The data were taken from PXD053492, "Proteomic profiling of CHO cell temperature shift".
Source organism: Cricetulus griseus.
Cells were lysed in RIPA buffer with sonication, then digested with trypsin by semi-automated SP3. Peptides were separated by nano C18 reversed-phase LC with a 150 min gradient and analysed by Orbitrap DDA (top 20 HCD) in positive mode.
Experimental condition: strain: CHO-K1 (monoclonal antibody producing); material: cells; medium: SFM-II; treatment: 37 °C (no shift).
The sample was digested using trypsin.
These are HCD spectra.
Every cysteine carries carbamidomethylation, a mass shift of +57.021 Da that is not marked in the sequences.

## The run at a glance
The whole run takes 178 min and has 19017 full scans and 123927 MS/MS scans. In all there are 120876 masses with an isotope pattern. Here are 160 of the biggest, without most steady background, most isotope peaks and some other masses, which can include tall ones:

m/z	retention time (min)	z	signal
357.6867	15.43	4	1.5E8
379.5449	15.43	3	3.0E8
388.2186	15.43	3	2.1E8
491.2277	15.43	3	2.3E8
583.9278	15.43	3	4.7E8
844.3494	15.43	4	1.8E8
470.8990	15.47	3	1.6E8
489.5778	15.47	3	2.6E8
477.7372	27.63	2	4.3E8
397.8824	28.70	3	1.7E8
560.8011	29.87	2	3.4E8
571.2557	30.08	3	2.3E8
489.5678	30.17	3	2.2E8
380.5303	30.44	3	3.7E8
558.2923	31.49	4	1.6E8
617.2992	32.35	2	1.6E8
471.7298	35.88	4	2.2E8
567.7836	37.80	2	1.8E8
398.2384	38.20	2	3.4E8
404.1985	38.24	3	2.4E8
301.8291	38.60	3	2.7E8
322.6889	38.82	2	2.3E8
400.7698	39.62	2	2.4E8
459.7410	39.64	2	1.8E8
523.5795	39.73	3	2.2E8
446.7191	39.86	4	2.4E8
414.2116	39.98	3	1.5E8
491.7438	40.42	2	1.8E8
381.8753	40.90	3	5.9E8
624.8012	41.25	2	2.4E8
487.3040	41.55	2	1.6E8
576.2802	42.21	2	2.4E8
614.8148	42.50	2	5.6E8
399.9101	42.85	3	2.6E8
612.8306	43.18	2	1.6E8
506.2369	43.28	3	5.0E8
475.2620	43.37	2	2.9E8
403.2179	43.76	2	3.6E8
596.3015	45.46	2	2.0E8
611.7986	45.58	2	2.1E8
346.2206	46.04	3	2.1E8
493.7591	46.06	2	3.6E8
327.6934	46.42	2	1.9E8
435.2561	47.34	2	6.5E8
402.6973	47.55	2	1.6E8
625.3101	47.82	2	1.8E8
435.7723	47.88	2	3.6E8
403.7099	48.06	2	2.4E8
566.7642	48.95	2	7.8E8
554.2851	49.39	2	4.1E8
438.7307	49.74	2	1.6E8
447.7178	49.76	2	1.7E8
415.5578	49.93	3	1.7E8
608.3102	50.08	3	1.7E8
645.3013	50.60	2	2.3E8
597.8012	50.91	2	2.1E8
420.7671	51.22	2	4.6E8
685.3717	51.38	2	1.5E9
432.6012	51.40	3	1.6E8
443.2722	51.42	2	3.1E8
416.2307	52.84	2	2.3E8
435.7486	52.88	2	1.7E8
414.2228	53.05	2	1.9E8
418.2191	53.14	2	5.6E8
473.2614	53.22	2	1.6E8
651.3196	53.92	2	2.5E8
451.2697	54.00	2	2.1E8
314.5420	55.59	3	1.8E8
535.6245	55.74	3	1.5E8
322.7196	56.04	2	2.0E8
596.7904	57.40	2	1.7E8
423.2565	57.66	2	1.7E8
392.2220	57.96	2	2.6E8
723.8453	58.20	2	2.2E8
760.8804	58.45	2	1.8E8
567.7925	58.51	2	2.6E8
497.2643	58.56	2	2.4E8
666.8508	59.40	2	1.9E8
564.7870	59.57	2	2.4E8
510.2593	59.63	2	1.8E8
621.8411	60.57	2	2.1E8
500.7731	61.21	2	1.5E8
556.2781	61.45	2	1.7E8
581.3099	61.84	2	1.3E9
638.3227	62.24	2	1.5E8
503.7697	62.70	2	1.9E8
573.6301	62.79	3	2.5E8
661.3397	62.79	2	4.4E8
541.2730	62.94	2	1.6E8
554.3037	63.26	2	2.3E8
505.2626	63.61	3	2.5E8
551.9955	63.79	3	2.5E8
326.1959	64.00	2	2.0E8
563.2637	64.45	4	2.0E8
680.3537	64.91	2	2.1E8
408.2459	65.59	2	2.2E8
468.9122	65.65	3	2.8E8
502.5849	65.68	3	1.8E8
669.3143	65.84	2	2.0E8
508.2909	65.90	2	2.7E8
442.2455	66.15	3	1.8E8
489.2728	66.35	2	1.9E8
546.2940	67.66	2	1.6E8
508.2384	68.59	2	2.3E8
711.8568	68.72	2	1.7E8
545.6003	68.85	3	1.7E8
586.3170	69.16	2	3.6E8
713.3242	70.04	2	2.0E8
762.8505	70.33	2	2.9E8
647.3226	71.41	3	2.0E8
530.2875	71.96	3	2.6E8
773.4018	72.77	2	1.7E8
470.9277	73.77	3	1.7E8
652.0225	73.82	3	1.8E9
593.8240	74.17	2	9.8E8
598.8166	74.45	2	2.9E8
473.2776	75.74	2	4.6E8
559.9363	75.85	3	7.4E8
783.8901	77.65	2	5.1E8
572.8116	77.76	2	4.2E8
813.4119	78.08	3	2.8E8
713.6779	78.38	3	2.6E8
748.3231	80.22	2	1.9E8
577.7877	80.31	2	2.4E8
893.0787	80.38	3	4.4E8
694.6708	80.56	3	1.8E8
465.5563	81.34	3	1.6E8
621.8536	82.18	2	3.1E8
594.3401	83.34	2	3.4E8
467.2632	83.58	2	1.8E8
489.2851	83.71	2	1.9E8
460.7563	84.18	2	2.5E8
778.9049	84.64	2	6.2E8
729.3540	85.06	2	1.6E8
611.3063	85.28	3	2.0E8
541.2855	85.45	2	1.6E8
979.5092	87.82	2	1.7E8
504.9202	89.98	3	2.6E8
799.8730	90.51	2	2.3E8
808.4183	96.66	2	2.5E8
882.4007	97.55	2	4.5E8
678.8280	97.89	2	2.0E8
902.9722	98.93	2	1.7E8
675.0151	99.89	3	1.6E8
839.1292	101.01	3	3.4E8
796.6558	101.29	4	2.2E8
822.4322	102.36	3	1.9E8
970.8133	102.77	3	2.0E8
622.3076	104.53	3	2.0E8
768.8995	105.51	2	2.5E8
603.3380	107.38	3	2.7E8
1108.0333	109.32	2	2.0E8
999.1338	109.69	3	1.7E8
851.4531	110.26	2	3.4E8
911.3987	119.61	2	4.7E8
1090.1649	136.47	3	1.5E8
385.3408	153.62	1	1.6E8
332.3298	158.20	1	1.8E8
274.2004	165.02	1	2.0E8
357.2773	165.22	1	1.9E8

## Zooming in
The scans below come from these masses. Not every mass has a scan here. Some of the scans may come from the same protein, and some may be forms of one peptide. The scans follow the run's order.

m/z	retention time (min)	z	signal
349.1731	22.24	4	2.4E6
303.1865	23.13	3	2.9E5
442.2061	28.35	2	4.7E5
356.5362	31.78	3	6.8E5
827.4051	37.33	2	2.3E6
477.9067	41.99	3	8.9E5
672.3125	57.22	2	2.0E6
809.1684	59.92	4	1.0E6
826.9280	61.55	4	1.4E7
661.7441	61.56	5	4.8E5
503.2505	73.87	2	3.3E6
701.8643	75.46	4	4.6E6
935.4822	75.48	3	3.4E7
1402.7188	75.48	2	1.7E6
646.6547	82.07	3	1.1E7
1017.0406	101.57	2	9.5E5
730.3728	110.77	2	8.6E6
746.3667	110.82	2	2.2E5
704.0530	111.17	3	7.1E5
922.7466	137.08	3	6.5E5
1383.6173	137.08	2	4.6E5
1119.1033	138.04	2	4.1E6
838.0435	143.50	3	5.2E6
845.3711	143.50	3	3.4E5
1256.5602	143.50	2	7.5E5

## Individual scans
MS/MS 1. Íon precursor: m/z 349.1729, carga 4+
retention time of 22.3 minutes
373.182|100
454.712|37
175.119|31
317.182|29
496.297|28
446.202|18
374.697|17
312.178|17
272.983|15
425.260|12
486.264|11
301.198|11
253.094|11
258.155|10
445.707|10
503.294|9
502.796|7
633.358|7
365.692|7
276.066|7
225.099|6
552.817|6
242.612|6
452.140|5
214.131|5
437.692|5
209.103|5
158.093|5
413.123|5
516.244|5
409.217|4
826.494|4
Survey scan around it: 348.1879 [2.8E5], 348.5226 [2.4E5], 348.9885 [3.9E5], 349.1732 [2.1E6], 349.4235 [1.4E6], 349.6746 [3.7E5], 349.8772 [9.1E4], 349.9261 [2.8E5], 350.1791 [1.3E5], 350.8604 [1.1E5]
Fragment ions:
y(1) +R 175.119
y(2) +H 312.178
y(3) +L 425.260
y(4) +A 496.297
y(5) +H 633.358
y(5)++ 317.182
y(6)++ +D 374.697
y(7)++ +C 454.712
b(2) +RT 258.155
b(3) +D 373.182
b(4) +L 486.264
y(1)-NH3 158.093
y(6)-H2O++ 365.692
y(7)-H2O++ 445.707
y(7)-NH3++ 446.202
HA internal 209.103
DH-CO internal 225.099
DH internal 253.094
CD internal 276.066
CDH internal 413.123
Possible identities:
* RTDLCDHALHR 99%
Source protein: Canopy FGF signaling regulator 2 (Cnpy2, G3HRP2)

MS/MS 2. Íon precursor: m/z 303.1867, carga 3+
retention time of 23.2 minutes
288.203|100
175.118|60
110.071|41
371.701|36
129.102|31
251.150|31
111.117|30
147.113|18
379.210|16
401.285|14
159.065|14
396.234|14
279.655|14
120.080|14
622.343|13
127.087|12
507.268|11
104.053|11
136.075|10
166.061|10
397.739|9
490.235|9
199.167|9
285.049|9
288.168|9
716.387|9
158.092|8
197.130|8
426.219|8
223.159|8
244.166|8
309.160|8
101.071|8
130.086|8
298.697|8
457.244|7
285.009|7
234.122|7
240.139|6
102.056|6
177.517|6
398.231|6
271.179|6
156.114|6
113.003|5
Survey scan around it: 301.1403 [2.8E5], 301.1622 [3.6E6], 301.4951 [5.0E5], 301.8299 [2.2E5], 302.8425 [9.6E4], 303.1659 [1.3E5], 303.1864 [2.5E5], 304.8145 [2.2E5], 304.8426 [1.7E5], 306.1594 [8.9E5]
Fragment ions:
y(1) +R 175.118
y(2) +I 288.203
y(3) +I 401.285
y(6)++ +HQQ 397.739
b(2) +IH 251.150
b(3) +Q 379.210
b(4) +Q 507.268
y(1)-NH3 158.092
y(2)-NH3 271.179
b(4)-NH3 490.235
a(2) 223.159
Q immonium 101.071
H immonium 110.071
Possible identities:
* IHQQIIR 99%
Source protein: Actin cross-linking family 7 (Macf1, A0A9J7GP70)

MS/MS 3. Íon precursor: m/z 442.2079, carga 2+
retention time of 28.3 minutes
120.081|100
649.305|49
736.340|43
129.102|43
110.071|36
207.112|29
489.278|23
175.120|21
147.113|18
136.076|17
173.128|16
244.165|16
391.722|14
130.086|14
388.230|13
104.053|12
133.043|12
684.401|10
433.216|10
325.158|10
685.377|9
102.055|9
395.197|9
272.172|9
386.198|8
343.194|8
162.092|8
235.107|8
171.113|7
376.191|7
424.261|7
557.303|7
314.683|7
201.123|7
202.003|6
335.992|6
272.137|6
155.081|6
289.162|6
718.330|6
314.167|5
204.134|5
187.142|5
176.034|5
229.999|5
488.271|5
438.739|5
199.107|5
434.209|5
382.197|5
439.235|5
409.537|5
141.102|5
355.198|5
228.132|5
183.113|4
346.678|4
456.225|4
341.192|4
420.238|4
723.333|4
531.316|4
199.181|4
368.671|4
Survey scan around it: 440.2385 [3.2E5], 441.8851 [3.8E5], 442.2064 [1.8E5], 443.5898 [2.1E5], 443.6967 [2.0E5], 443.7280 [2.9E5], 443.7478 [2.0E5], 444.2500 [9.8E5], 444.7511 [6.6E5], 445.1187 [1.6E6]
Fragment ions:
y(1) +R 175.120
y(2) +N 289.162
y(3) +V 388.230
y(4) +T 489.278
y(5) +C 649.305
y(5)++ 325.158
y(6) +S 736.340
y(6)++ 368.671
b(2) +FS 235.107
y(2)-NH3 272.137
y(6)-H2O 718.330
a(2) 207.112
TV-CO internal 173.128
TV-H2O internal 183.113
TV internal 201.123
F immonium 120.081
C(cam) immonium 133.043
Possible identities:
* FSCTVNR 99%
Source protein: AP-1 complex subunit gamma (Ap1g1, A0A8C2MXJ3)

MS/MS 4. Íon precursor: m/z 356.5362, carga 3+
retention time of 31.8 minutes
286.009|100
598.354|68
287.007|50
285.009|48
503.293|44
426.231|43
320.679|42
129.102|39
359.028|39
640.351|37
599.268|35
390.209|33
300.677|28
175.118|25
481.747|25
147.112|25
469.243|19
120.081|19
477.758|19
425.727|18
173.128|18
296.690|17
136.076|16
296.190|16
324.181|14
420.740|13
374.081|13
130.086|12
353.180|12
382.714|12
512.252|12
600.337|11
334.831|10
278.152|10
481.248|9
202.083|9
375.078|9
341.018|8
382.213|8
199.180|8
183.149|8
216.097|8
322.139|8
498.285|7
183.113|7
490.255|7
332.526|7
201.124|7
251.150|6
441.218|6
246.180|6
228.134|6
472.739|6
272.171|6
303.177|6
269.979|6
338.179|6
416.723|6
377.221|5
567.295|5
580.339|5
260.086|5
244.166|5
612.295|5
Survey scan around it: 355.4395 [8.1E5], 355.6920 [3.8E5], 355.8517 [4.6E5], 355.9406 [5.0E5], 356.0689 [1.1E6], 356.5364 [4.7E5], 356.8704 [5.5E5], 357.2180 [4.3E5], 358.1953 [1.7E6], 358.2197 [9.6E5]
Fragment ions:
y(1) +R 175.118
y(2) +Q 303.177
y(3) +S 390.209
y(4) +I 503.293
y(5) +H 640.351
y(5)++ 320.679
y(6)++ +I 377.221
y(7)++ +S 420.740
y(8)++ +N 477.758
b(2) +LN 228.134
y(8)-NH3++ 469.243
SIH internal 338.179
Possible identities:
* LNSIHISQR 99%
Source protein: Activating signal cointegrator 1 complex subunit 1 (Ascc1, A0A9J7F137)

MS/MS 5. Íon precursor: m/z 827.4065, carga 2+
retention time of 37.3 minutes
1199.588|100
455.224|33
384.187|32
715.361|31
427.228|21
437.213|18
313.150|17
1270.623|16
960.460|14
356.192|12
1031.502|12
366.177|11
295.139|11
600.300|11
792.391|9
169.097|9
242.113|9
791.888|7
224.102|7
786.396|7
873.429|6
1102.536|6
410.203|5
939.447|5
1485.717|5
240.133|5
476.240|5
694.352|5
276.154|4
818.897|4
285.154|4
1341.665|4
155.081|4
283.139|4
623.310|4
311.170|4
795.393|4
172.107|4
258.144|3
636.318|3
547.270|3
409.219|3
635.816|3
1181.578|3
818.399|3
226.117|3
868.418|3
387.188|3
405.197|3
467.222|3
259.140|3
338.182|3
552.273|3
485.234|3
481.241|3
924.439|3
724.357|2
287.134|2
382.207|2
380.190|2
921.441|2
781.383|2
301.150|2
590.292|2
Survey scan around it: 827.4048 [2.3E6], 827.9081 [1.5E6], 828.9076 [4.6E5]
Fragment ions:
y(2) +EK 276.154
y(3) +E 405.197
y(4) +A 476.240
y(5) +A 547.270
y(7) +PA 715.361
y(8) +A 786.396
y(9) +S 873.429
y(9)++ 437.213
y(10) +S 960.460
y(11) +A 1031.502
y(12) +A 1102.536
y(13) +P 1199.588
y(13)++ 600.300
y(14) +A 1270.623
y(14)++ 635.816
y(15) +A 1341.665
y(17) +GS 1485.717
y(18)++ +P 791.888
b(2) +AP 169.097
b(3) +G 226.117
b(4) +S 313.150
b(5) +A 384.187
b(6) +A 455.224
b(7) +P 552.273
b(8) +A 623.310
b(9) +A 694.352
b(10) +S 781.383
b(11) +S 868.418
b(12) +A 939.447
y(2)-H2O 258.144
y(3)-H2O 387.188
y(13)-H2O 1181.578
b(4)-H2O 295.139
b(5)-H2O 366.177
b(12)-H2O 921.441
a(4) 285.154
a(5) 356.192
a(6) 427.228
parent-H2O++ 818.399
parent-NH3++ 818.897
PG internal 155.081
PGS-H2O internal 224.102
AAP internal 240.133
PGS internal 242.113
GSAA internal 287.134
AAPA internal 311.170
PGSAAP internal 481.241
PAASSA internal 485.234
y(14)++ isotope 636.318
y(18)++ isotope 792.391
Possible identities:
* APGSAAPAASSAPAAAEEK 99%
Source protein: Large ribosomal subunit protein P2 (Rplp2, G3I3H2)

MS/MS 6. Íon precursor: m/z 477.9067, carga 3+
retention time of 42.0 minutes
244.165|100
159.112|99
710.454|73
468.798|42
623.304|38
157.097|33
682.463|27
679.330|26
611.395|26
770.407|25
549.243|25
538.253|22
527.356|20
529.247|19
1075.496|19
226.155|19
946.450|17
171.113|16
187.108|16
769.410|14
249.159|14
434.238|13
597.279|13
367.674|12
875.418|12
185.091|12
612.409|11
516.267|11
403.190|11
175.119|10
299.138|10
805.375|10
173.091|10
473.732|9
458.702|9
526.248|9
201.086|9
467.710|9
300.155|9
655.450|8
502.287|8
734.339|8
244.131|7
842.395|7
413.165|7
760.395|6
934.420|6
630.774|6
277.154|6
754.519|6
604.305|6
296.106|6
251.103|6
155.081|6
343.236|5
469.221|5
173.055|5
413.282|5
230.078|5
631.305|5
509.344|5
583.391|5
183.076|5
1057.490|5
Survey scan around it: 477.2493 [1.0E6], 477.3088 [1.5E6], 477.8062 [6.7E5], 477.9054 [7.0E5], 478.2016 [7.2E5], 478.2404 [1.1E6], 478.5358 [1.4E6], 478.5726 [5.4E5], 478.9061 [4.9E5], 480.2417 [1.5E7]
Fragment ions:
y(6) 760.395
y(7) +D 875.418
y(8) +A 946.450
y(8)++ 473.732
y(9) +E 1075.496
y(9)++ 538.253
y(11)++ +GI 623.304
b(2) +SV 187.108
b(3) +G 244.131
y(9)-H2O 1057.490
y(9)-H2O++ 529.247
a(2) 159.112
GIE internal 300.155
Possible identities:
* SVGIEADDDRLNK 99%
Source protein: Large ribosomal subunit protein P2 (Rplp2, G3I3H2)

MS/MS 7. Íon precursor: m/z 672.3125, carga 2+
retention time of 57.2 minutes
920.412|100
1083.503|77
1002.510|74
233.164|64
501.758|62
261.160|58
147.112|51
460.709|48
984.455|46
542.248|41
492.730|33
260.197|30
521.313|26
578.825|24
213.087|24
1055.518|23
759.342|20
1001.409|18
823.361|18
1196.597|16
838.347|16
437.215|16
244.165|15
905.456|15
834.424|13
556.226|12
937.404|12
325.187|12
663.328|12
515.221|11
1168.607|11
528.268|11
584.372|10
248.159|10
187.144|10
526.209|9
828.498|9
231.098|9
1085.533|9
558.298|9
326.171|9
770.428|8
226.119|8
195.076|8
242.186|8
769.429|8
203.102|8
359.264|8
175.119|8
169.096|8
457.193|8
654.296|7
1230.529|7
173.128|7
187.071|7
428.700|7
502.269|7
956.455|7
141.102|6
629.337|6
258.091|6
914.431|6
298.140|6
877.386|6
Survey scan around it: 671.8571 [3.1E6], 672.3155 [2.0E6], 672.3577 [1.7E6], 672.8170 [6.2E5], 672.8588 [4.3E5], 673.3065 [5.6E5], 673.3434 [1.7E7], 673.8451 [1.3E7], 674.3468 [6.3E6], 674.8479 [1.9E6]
Fragment ions:
y(1) +K 147.112
y(2) +T 248.159
y(6) 663.328
y(7) +C 823.361
y(8) +P 920.412
y(8)++ 460.709
y(9)++ +Y 542.248
y(10) +F 1230.529
b(2) +LF 261.160
a(2) 233.164
Possible identities:
* LFYPCQASETK 90%
Source protein: 1-alkyl-2-acetylglycerophosphocholine esterase (H671_2g6450, A0A061IHN3)
Likely co-fragmented peptide: ADDGRPFPQVIK/2 at m/z 671.86, with b(2) 187.071, y(2) 260.197, y(3) 359.264, b(5) 515.221, y(5) 584.372, b(7) 759.342, y(7) 828.498, b(9) 984.455, b(11) 1196.597

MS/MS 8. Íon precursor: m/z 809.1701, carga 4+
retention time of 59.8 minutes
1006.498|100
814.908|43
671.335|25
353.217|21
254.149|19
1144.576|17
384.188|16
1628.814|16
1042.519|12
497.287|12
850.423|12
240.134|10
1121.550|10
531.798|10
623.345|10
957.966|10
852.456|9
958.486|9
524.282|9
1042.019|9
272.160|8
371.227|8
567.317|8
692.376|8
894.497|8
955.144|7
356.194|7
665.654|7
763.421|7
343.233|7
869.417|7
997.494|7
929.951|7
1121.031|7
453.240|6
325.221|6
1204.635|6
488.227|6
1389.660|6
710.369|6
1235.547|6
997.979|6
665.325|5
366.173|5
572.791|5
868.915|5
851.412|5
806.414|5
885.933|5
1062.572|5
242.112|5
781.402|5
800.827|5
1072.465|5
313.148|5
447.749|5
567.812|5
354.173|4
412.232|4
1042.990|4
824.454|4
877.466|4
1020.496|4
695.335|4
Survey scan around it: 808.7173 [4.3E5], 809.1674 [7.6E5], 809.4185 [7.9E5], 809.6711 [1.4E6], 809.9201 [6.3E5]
Fragment ions:
y(7)++ 453.240
y(10) +PAA 1144.576
y(10)++ 572.791
y(13) +SSA 1389.660
y(13)++ 695.335
y(16) +PAA 1628.814
y(16)++ 814.908
y(17)++ +A 850.423
y(18)++ +A 885.933
y(20)++ +GS 957.966
y(21)++ +P 1006.498
y(21)+++ 671.335
y(22)++ +A 1042.019
y(24)++ +SA 1121.031
y(32)+++ 955.144
b(3) +LAS 272.160
b(4) +V 371.227
b(11) 894.497
y(8)-H2O 958.486
y(21)-H2O++ 997.494
y(21)-NH3++ 997.979
b(3)-H2O 254.149
b(4)-H2O 353.217
b(13)-H2O 1062.572
a(4) 343.233
AAP internal 240.134
PGS internal 242.112
APGS internal 313.148
PAGGA internal 354.173
PGSAA internal 384.188
y(22)++ isotope 1042.519
Possible identities:
* LASVPAGGAVAVSAAPGSAAPAASSAPAAEEKKDEK 90%
Source protein: a variant or close relative of Large ribosomal subunit protein P2 (Rplp2, G3I3H2)

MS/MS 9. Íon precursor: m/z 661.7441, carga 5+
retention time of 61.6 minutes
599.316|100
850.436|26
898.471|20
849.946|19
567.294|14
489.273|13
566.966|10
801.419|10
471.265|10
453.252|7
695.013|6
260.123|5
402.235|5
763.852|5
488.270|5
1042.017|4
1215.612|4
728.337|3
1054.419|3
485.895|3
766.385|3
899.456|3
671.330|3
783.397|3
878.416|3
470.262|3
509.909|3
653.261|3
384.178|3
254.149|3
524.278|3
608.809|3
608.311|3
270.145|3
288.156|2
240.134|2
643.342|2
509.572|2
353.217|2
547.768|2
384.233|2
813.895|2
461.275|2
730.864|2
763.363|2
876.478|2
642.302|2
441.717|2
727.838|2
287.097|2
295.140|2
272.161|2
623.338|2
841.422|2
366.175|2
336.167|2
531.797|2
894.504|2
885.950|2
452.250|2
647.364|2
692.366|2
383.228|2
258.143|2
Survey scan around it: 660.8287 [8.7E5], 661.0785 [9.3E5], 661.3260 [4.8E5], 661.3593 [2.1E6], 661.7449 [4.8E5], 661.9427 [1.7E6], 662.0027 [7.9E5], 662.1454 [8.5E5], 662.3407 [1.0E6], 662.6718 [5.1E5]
Fragment ions:
y(5) 647.364
y(9)++ 524.278
y(11) +PA 1215.612
y(11)++ 608.311
y(14)++ +SSA 730.864
y(15)++ +A 766.385
y(17)++ +PA 850.436
y(17)+++ 567.294
y(18)++ +A 885.950
y(22)++ 1042.017
y(22)+++ 695.013
b(3) +LAS 272.161
b(11) 894.504
y(2)-H2O 258.143
y(11)-H2O++ 599.316
y(17)-H2O++ 841.422
b(3)-H2O 254.149
b(4)-H2O 353.217
b(11)-H2O 876.478
AAP internal 240.134
y(11)++ isotope 608.809
Possible identities:
* LASVPAGGAVAVSAAPGSAAPAASSAPAAAEEKKDEK 90%
Source protein: Large ribosomal subunit protein P2 (Rplp2, G3I3H2)

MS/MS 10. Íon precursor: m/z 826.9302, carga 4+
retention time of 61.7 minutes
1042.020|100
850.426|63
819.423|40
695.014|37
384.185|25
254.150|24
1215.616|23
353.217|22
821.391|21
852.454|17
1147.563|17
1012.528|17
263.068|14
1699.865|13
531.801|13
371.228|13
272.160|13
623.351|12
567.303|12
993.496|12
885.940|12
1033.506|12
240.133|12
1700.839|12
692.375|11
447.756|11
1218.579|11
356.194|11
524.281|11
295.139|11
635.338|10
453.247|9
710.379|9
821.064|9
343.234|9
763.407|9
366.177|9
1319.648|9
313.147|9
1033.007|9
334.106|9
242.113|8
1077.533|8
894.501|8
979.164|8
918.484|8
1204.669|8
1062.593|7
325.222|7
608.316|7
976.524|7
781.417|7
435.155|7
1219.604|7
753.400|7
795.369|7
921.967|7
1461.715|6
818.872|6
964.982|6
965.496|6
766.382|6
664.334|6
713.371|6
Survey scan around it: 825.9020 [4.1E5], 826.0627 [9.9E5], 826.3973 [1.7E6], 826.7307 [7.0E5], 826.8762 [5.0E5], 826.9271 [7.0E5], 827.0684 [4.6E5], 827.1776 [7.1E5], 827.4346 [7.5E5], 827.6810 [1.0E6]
The same neutral mass as scan 9, at another charge and at about the same time. The peaks in common include scan 9's b(11), y(11), y(11)++, y(15)++, y(17)++, y(18)++, y(22)++ and y(22)+++.
Fragment ions:
y(11) 1215.616
y(11)++ 608.316
y(15)++ 766.382
y(17) +PA 1699.865
y(17)++ 850.426
y(18)++ +A 885.940
y(20)++ +SA 964.982
y(21)++ +G 993.496
y(22)++ +P 1042.020
y(22)+++ 695.014
y(23)++ +A 1077.533
b(3) +LAS 272.160
b(4) +V 371.228
b(11) 894.501
y(22)-H2O++ 1033.007
y(22)-NH3++ 1033.506
y(25)-H2O++ 1147.563
b(3)-H2O 254.150
b(4)-H2O 353.217
b(13)-H2O 1062.593
b(15)-H2O 1204.669
a(4) 343.234
AAP internal 240.133
PGS internal 242.113
PGSAA internal 384.185
PAGGAV internal 453.247
Possible identities:
* LASVPAGGAVAVSAAPGSAAPAASSAPAAAEEKKDEK 90%
Source protein: Large ribosomal subunit protein P2 (Rplp2, G3I3H2)

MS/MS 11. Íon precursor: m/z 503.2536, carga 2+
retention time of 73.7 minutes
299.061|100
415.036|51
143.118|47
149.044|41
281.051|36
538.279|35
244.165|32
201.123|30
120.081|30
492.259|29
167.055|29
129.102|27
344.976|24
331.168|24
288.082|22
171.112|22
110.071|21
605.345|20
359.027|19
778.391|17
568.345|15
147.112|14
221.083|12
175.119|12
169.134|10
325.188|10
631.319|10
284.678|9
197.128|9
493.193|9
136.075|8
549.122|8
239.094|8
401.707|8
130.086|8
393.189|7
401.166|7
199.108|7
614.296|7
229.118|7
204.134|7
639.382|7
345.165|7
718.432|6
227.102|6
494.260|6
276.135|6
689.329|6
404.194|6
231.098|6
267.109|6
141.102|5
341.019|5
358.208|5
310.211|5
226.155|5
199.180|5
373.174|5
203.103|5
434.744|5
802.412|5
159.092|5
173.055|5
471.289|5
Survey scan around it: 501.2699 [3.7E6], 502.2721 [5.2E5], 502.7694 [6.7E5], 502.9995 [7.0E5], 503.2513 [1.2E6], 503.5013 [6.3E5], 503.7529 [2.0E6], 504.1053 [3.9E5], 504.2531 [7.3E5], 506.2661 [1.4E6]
Fragment ions:
y(1) +R 175.119
y(3) +SM 393.189
y(4) +V 492.259
y(5) +I 605.345
y(6) +L 718.432
b(2) +DG 173.055
b(3) +D 288.082
b(4) +L 401.166
a(4) 373.174
Possible identities:
* DGDLIVSMR 90%
Source protein: Histone-lysine N-methyltransferase SETDB1 (Setdb1, A0A8C2LUV4)

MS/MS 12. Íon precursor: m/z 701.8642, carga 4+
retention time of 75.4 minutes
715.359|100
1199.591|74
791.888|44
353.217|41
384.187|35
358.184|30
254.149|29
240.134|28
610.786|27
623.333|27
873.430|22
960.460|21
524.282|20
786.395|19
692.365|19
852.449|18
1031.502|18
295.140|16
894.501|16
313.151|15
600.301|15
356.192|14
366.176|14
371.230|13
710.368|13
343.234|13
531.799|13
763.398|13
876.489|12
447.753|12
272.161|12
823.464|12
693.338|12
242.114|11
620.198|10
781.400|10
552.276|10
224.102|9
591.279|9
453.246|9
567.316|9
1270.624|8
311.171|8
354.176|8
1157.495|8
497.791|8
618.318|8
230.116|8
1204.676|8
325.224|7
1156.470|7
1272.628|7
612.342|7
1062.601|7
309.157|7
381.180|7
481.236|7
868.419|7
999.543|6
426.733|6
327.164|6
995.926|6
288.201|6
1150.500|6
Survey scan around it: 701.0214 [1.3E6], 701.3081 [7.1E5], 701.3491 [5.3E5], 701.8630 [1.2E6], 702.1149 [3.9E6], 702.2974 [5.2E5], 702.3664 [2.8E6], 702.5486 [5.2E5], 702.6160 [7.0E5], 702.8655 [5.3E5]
Against scan 9, the neutral mass is about 500.26 Da lighter. The peaks in common include that scan's b(3) and b(11). Moved by the same mass, divided by the ion's charge: that scan's y(11) to 715.359 (y(7) here), y(11)++ to 358.184 (y(7)++ here), y(17)++ to 600.301 (y(13)++ here), y(22)++ to 791.888 (y(18)++ here).
Fragment ions:
y(6) 618.318
y(7) +P 715.359
y(7)++ 358.184
y(8) +A 786.395
y(9) +S 873.430
y(10) +S 960.460
y(11) +A 1031.502
y(13) +PA 1199.591
y(13)++ 600.301
y(14) +A 1270.624
y(18)++ 791.888
b(3) +LAS 272.161
b(4) +V 371.230
b(10) 823.464
b(11) +A 894.501
b(3)-H2O 254.149
b(4)-H2O 353.217
b(11)-H2O 876.489
b(13)-H2O 1062.601
b(15)-H2O 1204.676
a(4) 343.234
PGS-H2O internal 224.102
AAP internal 240.134
PGS internal 242.114
AAPA internal 311.171
APGS internal 313.151
SAAP internal 327.164
PAGGA internal 354.176
PGSAA internal 384.187
PAGGAV internal 453.246
PGSAAP internal 481.236
Possible identities:
* LASVPAGGAVAVSAAPGSAAPAASSAPAAAEEK 90%
Source protein: Large ribosomal subunit protein P2 (Rplp2, G3I3H2)

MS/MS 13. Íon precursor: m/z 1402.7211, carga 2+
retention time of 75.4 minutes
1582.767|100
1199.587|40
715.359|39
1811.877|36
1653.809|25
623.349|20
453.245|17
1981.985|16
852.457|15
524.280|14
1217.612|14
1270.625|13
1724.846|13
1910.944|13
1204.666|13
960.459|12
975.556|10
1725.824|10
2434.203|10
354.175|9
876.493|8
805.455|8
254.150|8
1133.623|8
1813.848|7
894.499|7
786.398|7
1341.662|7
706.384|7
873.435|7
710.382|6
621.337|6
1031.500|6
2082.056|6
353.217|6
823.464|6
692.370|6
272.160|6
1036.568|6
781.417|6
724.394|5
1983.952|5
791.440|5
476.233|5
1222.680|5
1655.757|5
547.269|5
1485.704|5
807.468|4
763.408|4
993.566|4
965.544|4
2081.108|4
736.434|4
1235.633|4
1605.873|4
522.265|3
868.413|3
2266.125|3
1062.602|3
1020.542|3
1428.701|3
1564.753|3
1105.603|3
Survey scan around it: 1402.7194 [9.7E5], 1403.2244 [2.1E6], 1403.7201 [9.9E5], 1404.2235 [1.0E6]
The same neutral mass as scan 12, at another charge and at about the same time. Shared peaks include scan 12's b(11), y(7), y(8), y(9), y(10), y(11), y(13) and y(14).
Fragment ions:
y(4) 476.233
y(5) +A 547.269
y(7) +PA 715.359
y(8) +A 786.398
y(9) +S 873.435
y(10) +S 960.459
y(11) +A 1031.500
y(13) +PA 1199.587
y(14) +A 1270.625
y(15) +A 1341.662
y(16) +S 1428.701
y(17) +G 1485.704
y(18) +P 1582.767
y(19) +A 1653.809
y(20) +A 1724.846
y(21) +S 1811.877
y(22) +V 1910.944
y(23) +A 1981.985
y(27) 2266.125
y(29) +PA 2434.203
y(29)++ 1217.612
b(3) +LAS 272.160
b(9) 724.394
b(10) +V 823.464
b(11) +A 894.499
b(12) +V 993.566
b(15) +SAA 1222.680
b(20) 1605.873
y(18)-H2O 1564.753
b(3)-H2O 254.150
b(4)-H2O 353.217
b(9)-H2O 706.384
b(10)-H2O 805.455
b(11)-H2O 876.493
b(12)-H2O 975.556
b(13)-H2O 1062.602
b(14)-H2O 1133.623
b(15)-H2O 1204.666
PAGGA internal 354.175
PAGGAV internal 453.245
Possible identities:
* LASVPAGGAVAVSAAPGSAAPAASSAPAAAEEK 99%
Source protein: Large ribosomal subunit protein P2 (Rplp2, G3I3H2)

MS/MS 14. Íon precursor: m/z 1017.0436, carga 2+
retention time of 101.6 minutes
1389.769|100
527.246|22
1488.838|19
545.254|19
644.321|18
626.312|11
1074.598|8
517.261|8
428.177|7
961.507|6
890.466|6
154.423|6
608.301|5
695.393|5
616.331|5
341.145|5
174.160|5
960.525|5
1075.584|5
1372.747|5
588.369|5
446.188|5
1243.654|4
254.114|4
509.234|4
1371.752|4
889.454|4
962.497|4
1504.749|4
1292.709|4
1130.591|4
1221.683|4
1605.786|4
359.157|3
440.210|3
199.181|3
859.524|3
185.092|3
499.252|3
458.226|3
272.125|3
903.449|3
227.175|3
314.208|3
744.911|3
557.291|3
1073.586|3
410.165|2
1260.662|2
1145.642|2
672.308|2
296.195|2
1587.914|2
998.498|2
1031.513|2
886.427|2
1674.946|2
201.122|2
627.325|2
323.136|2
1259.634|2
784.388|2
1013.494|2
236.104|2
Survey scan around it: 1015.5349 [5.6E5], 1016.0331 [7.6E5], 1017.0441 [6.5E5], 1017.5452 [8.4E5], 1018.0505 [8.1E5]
Fragment ions:
y(5) 588.369
y(8) +GTI 859.524
y(10) +NT 1074.598
y(11) +F 1221.683
y(12) +A 1292.709
y(13) +P 1389.769
y(13)++ 695.393
y(14) +V 1488.838
y(14)++ 744.911
y(15) +V 1587.914
y(16) +S 1674.946
b(2) +SP 185.092
b(3) +S 272.125
b(4) +S 359.157
b(5) +S 446.188
b(6) +V 545.254
b(7) +V 644.321
y(13)-H2O 1371.752
y(13)-NH3 1372.747
b(3)-H2O 254.114
b(4)-H2O 341.145
b(5)-H2O 428.177
b(6)-H2O 527.246
b(7)-H2O 626.312
a(6) 517.261
a(7) 616.331
VVP internal 296.195
PSSSV internal 458.226
PSSSVV internal 557.291
Possible identities:
* SPSSSVVPAFNTGTITQVIK 99%
Source protein: AP-1 complex subunit gamma (Ap1g1, A0A8C2MXJ3)

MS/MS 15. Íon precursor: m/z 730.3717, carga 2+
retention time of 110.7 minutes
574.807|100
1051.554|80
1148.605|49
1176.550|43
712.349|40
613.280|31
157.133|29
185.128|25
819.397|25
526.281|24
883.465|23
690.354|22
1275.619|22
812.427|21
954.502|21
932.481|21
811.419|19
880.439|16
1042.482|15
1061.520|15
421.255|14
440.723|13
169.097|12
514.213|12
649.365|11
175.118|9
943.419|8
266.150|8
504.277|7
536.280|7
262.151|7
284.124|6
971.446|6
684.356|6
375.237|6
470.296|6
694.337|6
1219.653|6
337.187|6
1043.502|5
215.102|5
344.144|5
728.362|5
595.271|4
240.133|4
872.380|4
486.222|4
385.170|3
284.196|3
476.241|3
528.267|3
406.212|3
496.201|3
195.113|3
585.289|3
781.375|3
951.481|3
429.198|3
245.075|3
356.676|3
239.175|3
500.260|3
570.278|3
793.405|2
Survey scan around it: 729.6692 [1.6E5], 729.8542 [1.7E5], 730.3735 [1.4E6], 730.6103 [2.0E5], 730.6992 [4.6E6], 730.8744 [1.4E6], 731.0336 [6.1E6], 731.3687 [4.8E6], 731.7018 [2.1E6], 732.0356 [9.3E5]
Fragment ions:
y(1) +R 175.118
y(2) +S 262.151
y(3) +I 375.237
y(4) +E 504.277
y(5) +W 690.354
y(6) +E 819.397
y(7) +L 932.481
y(8) +E 1061.520
y(9) +D 1176.550
y(10) +V 1275.619
b(2) +AL 185.128
b(3) +V 284.196
b(5) +DE 528.267
a(2) 157.133
VDE internal 344.144
Possible identities:
* ALVDELEWEISR 99%
Source protein: Canopy FGF signaling regulator 2 (Cnpy2, G3HRP2)

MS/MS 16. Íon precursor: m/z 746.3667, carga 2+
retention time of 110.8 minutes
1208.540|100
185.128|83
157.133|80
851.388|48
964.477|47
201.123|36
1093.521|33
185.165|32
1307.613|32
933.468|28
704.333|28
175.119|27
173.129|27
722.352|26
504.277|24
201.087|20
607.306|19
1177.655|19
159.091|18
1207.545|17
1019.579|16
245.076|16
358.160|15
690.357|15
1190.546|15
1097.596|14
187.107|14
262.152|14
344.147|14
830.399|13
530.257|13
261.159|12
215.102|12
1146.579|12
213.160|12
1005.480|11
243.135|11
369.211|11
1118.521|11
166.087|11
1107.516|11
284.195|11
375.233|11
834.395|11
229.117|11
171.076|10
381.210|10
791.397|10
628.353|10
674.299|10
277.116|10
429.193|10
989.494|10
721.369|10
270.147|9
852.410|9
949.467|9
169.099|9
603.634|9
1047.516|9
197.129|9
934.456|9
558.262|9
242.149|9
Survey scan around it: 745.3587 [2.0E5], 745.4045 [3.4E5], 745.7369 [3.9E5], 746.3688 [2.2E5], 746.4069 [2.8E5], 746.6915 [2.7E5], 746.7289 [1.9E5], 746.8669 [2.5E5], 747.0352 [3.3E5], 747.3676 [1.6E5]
Compared with scan 15, the neutral mass is about 31.99 Da heavier. Recurring here: that scan's b(2), b(3), y(1), y(2), y(3) and y(4). Moved by the same mass: scan 15's y(5) to 722.352, y(6) to 851.388, y(7) to 964.477, y(8) to 1093.521, y(9) to 1208.540.
Fragment ions:
y(1) +R 175.119
y(2) +S 262.152
y(3) +I 375.233
y(4) +E 504.277
y(5) +W[Dioxidation] 722.352
y(6) +E 851.388
y(7) +L 964.477
y(8) +E 1093.521
y(9) +D 1208.540
y(10) +V 1307.613
b(2) +AL 185.128
b(3) +V 284.195
y(5)-H2O 704.333
y(9)-H2O 1190.546
b(4)-H2O 381.210
a(2) 157.133
IS-CO internal 173.129
LV-CO internal 185.165
VD-CO internal 187.107
IS internal 201.123
LV internal 213.160
VD internal 215.102
EL internal 243.135
DE internal 245.076
VDE internal 344.147
DEL internal 358.160
W immonium 159.091
Possible identities:
* ALVDELEW[Dioxidation]EISR 85%
Source protein: Canopy FGF signaling regulator 2 (Cnpy2, G3HRP2)

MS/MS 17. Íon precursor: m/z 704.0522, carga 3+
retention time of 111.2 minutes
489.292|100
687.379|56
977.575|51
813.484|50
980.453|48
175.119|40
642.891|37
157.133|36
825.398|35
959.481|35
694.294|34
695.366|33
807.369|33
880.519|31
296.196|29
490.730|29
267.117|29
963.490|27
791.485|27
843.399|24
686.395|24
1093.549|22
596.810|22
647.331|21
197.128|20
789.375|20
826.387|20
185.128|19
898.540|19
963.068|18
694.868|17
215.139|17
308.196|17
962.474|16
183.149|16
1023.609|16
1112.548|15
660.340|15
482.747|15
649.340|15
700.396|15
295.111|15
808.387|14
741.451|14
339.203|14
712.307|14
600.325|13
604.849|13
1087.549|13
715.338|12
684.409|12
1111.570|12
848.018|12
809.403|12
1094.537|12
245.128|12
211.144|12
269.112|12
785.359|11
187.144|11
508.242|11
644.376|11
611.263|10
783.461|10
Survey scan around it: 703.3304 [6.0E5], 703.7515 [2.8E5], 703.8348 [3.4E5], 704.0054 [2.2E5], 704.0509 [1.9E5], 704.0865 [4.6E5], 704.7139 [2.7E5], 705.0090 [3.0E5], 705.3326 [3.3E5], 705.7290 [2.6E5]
Fragment ions:
y(1) +R 175.119
y(6) 660.340
y(7) +E 789.375
y(9) +GL 959.481
y(10) +Q 1087.549
y(12)++ +PL 649.340
b(6) 700.396
b(7) +L 813.484
b(9) +PL 1023.609
b(11)++ +QG 604.849
Possible identities:
* RLETVTLPLQGLEDLAADR 90%
Source protein: Actin cross-linking family 7 (Macf1, A0A9J7GP70)

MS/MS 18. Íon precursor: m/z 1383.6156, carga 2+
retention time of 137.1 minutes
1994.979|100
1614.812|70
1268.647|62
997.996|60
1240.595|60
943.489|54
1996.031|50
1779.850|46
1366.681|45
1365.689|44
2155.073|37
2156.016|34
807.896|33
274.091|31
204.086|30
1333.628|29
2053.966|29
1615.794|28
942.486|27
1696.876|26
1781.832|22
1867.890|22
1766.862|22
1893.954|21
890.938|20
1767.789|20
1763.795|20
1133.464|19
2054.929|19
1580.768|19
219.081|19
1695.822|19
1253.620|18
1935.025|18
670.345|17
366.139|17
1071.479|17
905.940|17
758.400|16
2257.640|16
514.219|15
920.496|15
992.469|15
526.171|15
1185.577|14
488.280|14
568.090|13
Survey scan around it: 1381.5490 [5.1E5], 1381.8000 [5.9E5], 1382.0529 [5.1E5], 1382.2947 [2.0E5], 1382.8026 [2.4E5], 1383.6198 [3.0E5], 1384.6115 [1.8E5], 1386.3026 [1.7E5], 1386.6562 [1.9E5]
Fragment ions:
b(7) 758.400
b(12) 1365.689
b(14) +SQ 1580.768
b(15) +D 1695.822
b(16) +A 1766.862
b(17) +T 1867.890
b(19) +GE 2053.966
y(2)-H2O 219.081
b(12) isotope 1366.681
Possible identities:
* ISLAEMLEDLHISQDATGEEGASMMS as its M+1 isotope 85%
Source protein: 60S ribosomal export protein NMD3 (Nmd3, A0A9J7F542)

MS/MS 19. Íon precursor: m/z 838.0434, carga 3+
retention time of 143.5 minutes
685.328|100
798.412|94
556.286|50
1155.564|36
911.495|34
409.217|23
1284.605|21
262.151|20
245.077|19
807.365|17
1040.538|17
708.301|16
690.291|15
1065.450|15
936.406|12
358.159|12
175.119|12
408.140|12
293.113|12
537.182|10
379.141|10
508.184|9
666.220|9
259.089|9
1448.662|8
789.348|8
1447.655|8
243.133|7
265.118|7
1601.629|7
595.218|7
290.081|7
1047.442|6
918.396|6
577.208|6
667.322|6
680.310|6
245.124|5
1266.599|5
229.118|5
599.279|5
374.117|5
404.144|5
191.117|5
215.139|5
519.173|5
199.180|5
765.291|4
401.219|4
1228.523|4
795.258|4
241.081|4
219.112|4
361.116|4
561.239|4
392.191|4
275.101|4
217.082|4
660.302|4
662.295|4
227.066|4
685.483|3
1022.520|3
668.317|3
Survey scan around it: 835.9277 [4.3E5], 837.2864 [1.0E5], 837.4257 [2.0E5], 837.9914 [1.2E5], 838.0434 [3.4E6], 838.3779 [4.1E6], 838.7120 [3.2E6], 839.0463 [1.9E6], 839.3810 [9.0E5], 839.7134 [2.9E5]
Fragment ions:
y(1) +R 175.119
y(2) +S 262.151
y(3) +F 409.217
y(4) +F 556.286
y(5) +E 685.328
y(6) +I 798.412
y(7) +L 911.495
y(8) +E 1040.538
y(9) +D 1155.564
y(10) +E 1284.605
y(11) +Y 1447.655
b(2) +FA 219.112
b(3) +C 379.141
b(4) +E 508.184
b(5) +S 595.218
b(6) +I 708.301
b(7) +V 807.365
b(8) +E 936.406
b(9) +E 1065.450
b(10) +Y 1228.523
b(13) +EDE 1601.629
y(2)-NH3 245.124
y(3)-NH3 392.191
y(5)-H2O 667.322
y(8)-H2O 1022.520
y(10)-H2O 1266.599
b(5)-H2O 577.208
b(6)-H2O 690.291
b(7)-H2O 789.348
b(8)-H2O 918.396
b(9)-H2O 1047.442
a(2) 191.117
EL-CO internal 215.139
ES internal 217.082
ED-H2O internal 227.066
VE internal 229.118
EE-H2O internal 241.081
EL internal 243.133
ED internal 245.077
EE internal 259.089
EY-CO internal 265.118
EY-H2O internal 275.101
CE internal 290.081
EY internal 293.113
VEE internal 358.159
ACE internal 361.116
EDE internal 374.117
YED internal 408.140
EYED internal 537.182
y(11) isotope 1448.662
Possible identities:
* FACESIVEEYEDELIEFFSR 99%
Source protein: Canopy FGF signaling regulator 2 (Cnpy2, G3HRP2)

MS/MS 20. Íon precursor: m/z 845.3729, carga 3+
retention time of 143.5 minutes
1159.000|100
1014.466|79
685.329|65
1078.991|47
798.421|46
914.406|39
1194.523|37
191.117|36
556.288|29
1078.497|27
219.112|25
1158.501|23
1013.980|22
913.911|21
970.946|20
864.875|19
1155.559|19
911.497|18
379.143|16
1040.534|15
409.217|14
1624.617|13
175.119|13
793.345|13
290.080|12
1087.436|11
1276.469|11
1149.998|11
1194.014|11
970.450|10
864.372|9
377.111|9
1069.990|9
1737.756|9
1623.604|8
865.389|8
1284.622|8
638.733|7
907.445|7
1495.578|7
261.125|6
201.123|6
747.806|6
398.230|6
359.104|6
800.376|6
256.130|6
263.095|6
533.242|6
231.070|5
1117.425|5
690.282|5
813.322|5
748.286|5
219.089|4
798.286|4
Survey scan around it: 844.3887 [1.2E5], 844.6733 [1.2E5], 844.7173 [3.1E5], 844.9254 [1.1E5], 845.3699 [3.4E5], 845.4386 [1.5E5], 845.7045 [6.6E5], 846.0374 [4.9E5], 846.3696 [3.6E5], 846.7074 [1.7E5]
Compared with scan 19, this peptide measures about 21.99 Da heavier. The peaks in common include that scan's y(3), y(4), y(5), y(6), y(7), y(8), y(9) and y(10). Shifted by that mass: that scan's b(9) to 1087.436, b(13) to 1623.604.
Fragment ions:
y(1) +R 175.119
y(3) +FS 409.217
y(4) +F 556.288
y(5) +E 685.329
y(6) +I 798.421
y(7) +L 911.497
y(8) +E 1040.534
y(9) +D 1155.559
y(10) +E 1284.622
y(13)++ +E[Cation:Na]EY 864.372
y(14)++ +V 913.911
y(15)++ +I 970.450
y(16)++ +S 1013.980
y(17)++ +E 1078.497
y(18)++ +C 1158.501
y(19)++ +A 1194.014
b(2) +FA 219.112
b(3) +C 379.143
b(9) 1087.436
b(13) 1623.604
y(17)-NH3++ 1069.990
y(18)-NH3++ 1149.998
b(6)-H2O 690.282
a(2) 191.117
SI internal 201.123
CE internal 290.080
CES-H2O internal 359.104
CES internal 377.111
y(13)++ isotope 864.875
y(14)++ isotope 914.406
y(15)++ isotope 970.946
y(17)++ isotope 1078.991
b(13) isotope 1624.617
Possible identities:
* FACESIVEEYEDELIEFFSR with a sodium ion in place of a proton (+21.982 Da) (unlocalised) 90%
Source protein: Canopy FGF signaling regulator 2 (Cnpy2, G3HRP2)

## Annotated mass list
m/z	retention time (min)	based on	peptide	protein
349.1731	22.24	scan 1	RTDLCDHALHR	Cnpy2
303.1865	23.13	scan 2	IHQQIIR	Macf1
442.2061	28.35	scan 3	FSCTVNR	Ap1g1
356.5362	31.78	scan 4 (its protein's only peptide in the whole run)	LNSIHISQR	Ascc1 (rests on one peptide)
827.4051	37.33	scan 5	APGSAAPAASSAPAAAEEK	Rplp2
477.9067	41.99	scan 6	SVGIEADDDRLNK	Rplp2
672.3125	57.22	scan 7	LFYPCQASETK	1-alkyl-2-acetylglycerophosphocholine esterase (A0A061IHN3)
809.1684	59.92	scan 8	LASVPAGGAVAVSAAPGSAAPAASSAPAAEEKKDEK	a variant or close relative of Rplp2
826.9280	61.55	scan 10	LASVPAGGAVAVSAAPGSAAPAASSAPAAAEEKKDEK	Rplp2
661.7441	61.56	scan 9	LASVPAGGAVAVSAAPGSAAPAASSAPAAAEEKKDEK	Rplp2
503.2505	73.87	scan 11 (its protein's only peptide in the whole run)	DGDLIVSMR	Setdb1 (rests on one peptide)
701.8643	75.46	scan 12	LASVPAGGAVAVSAAPGSAAPAASSAPAAAEEK	Rplp2
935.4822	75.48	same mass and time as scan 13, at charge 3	LASVPAGGAVAVSAAPGSAAPAASSAPAAAEEK	Rplp2
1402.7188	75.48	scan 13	LASVPAGGAVAVSAAPGSAAPAASSAPAAAEEK	Rplp2
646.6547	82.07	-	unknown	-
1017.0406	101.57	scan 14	SPSSSVVPAFNTGTITQVIK	Ap1g1
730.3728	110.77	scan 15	ALVDELEWEISR	Cnpy2
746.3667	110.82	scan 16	ALVDELEW[Dioxidation]EISR	Cnpy2
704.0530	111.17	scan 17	RLETVTLPLQGLEDLAADR	Macf1
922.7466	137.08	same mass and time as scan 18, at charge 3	ISLAEMLEDLHISQDATGEEGASMMS as its M+1 isotope	Nmd3
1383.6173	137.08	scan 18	ISLAEMLEDLHISQDATGEEGASMMS as its M+1 isotope	Nmd3
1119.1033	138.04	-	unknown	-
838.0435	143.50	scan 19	FACESIVEEYEDELIEFFSR	Cnpy2
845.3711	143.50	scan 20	FACESIVEEYEDELIEFFSR, carrying a sodium ion in place of a proton (+21.982 Da) at an undetermined site	Cnpy2
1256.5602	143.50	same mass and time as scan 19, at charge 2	FACESIVEEYEDELIEFFSR	Cnpy2

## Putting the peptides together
- Scans 1, 15, 16, 19 and 20: 3 peptides of Canopy FGF signaling regulator 2 (Cnpy2, G3HRP2). These scans cover residues 33-44, 135-154 and 167-177 of its 182 residues.
- Scans 2 and 17: 2 peptides of Actin cross-linking family 7 (Macf1, A0A9J7GP70). These scans cover residues 4731-4749 and 5449-5455 of its 7463 residues.
- Scans 3 and 14: 2 peptides of AP-1 complex subunit gamma (Ap1g1, A0A8C2MXJ3). These scans cover residues 540-546 and 767-786 of its 825 residues.
- Scans 5, 6, 8, 9, 10, 12 and 13: 5 peptides of Large ribosomal subunit protein P2 (Rplp2, G3I3H2) or of its close relatives.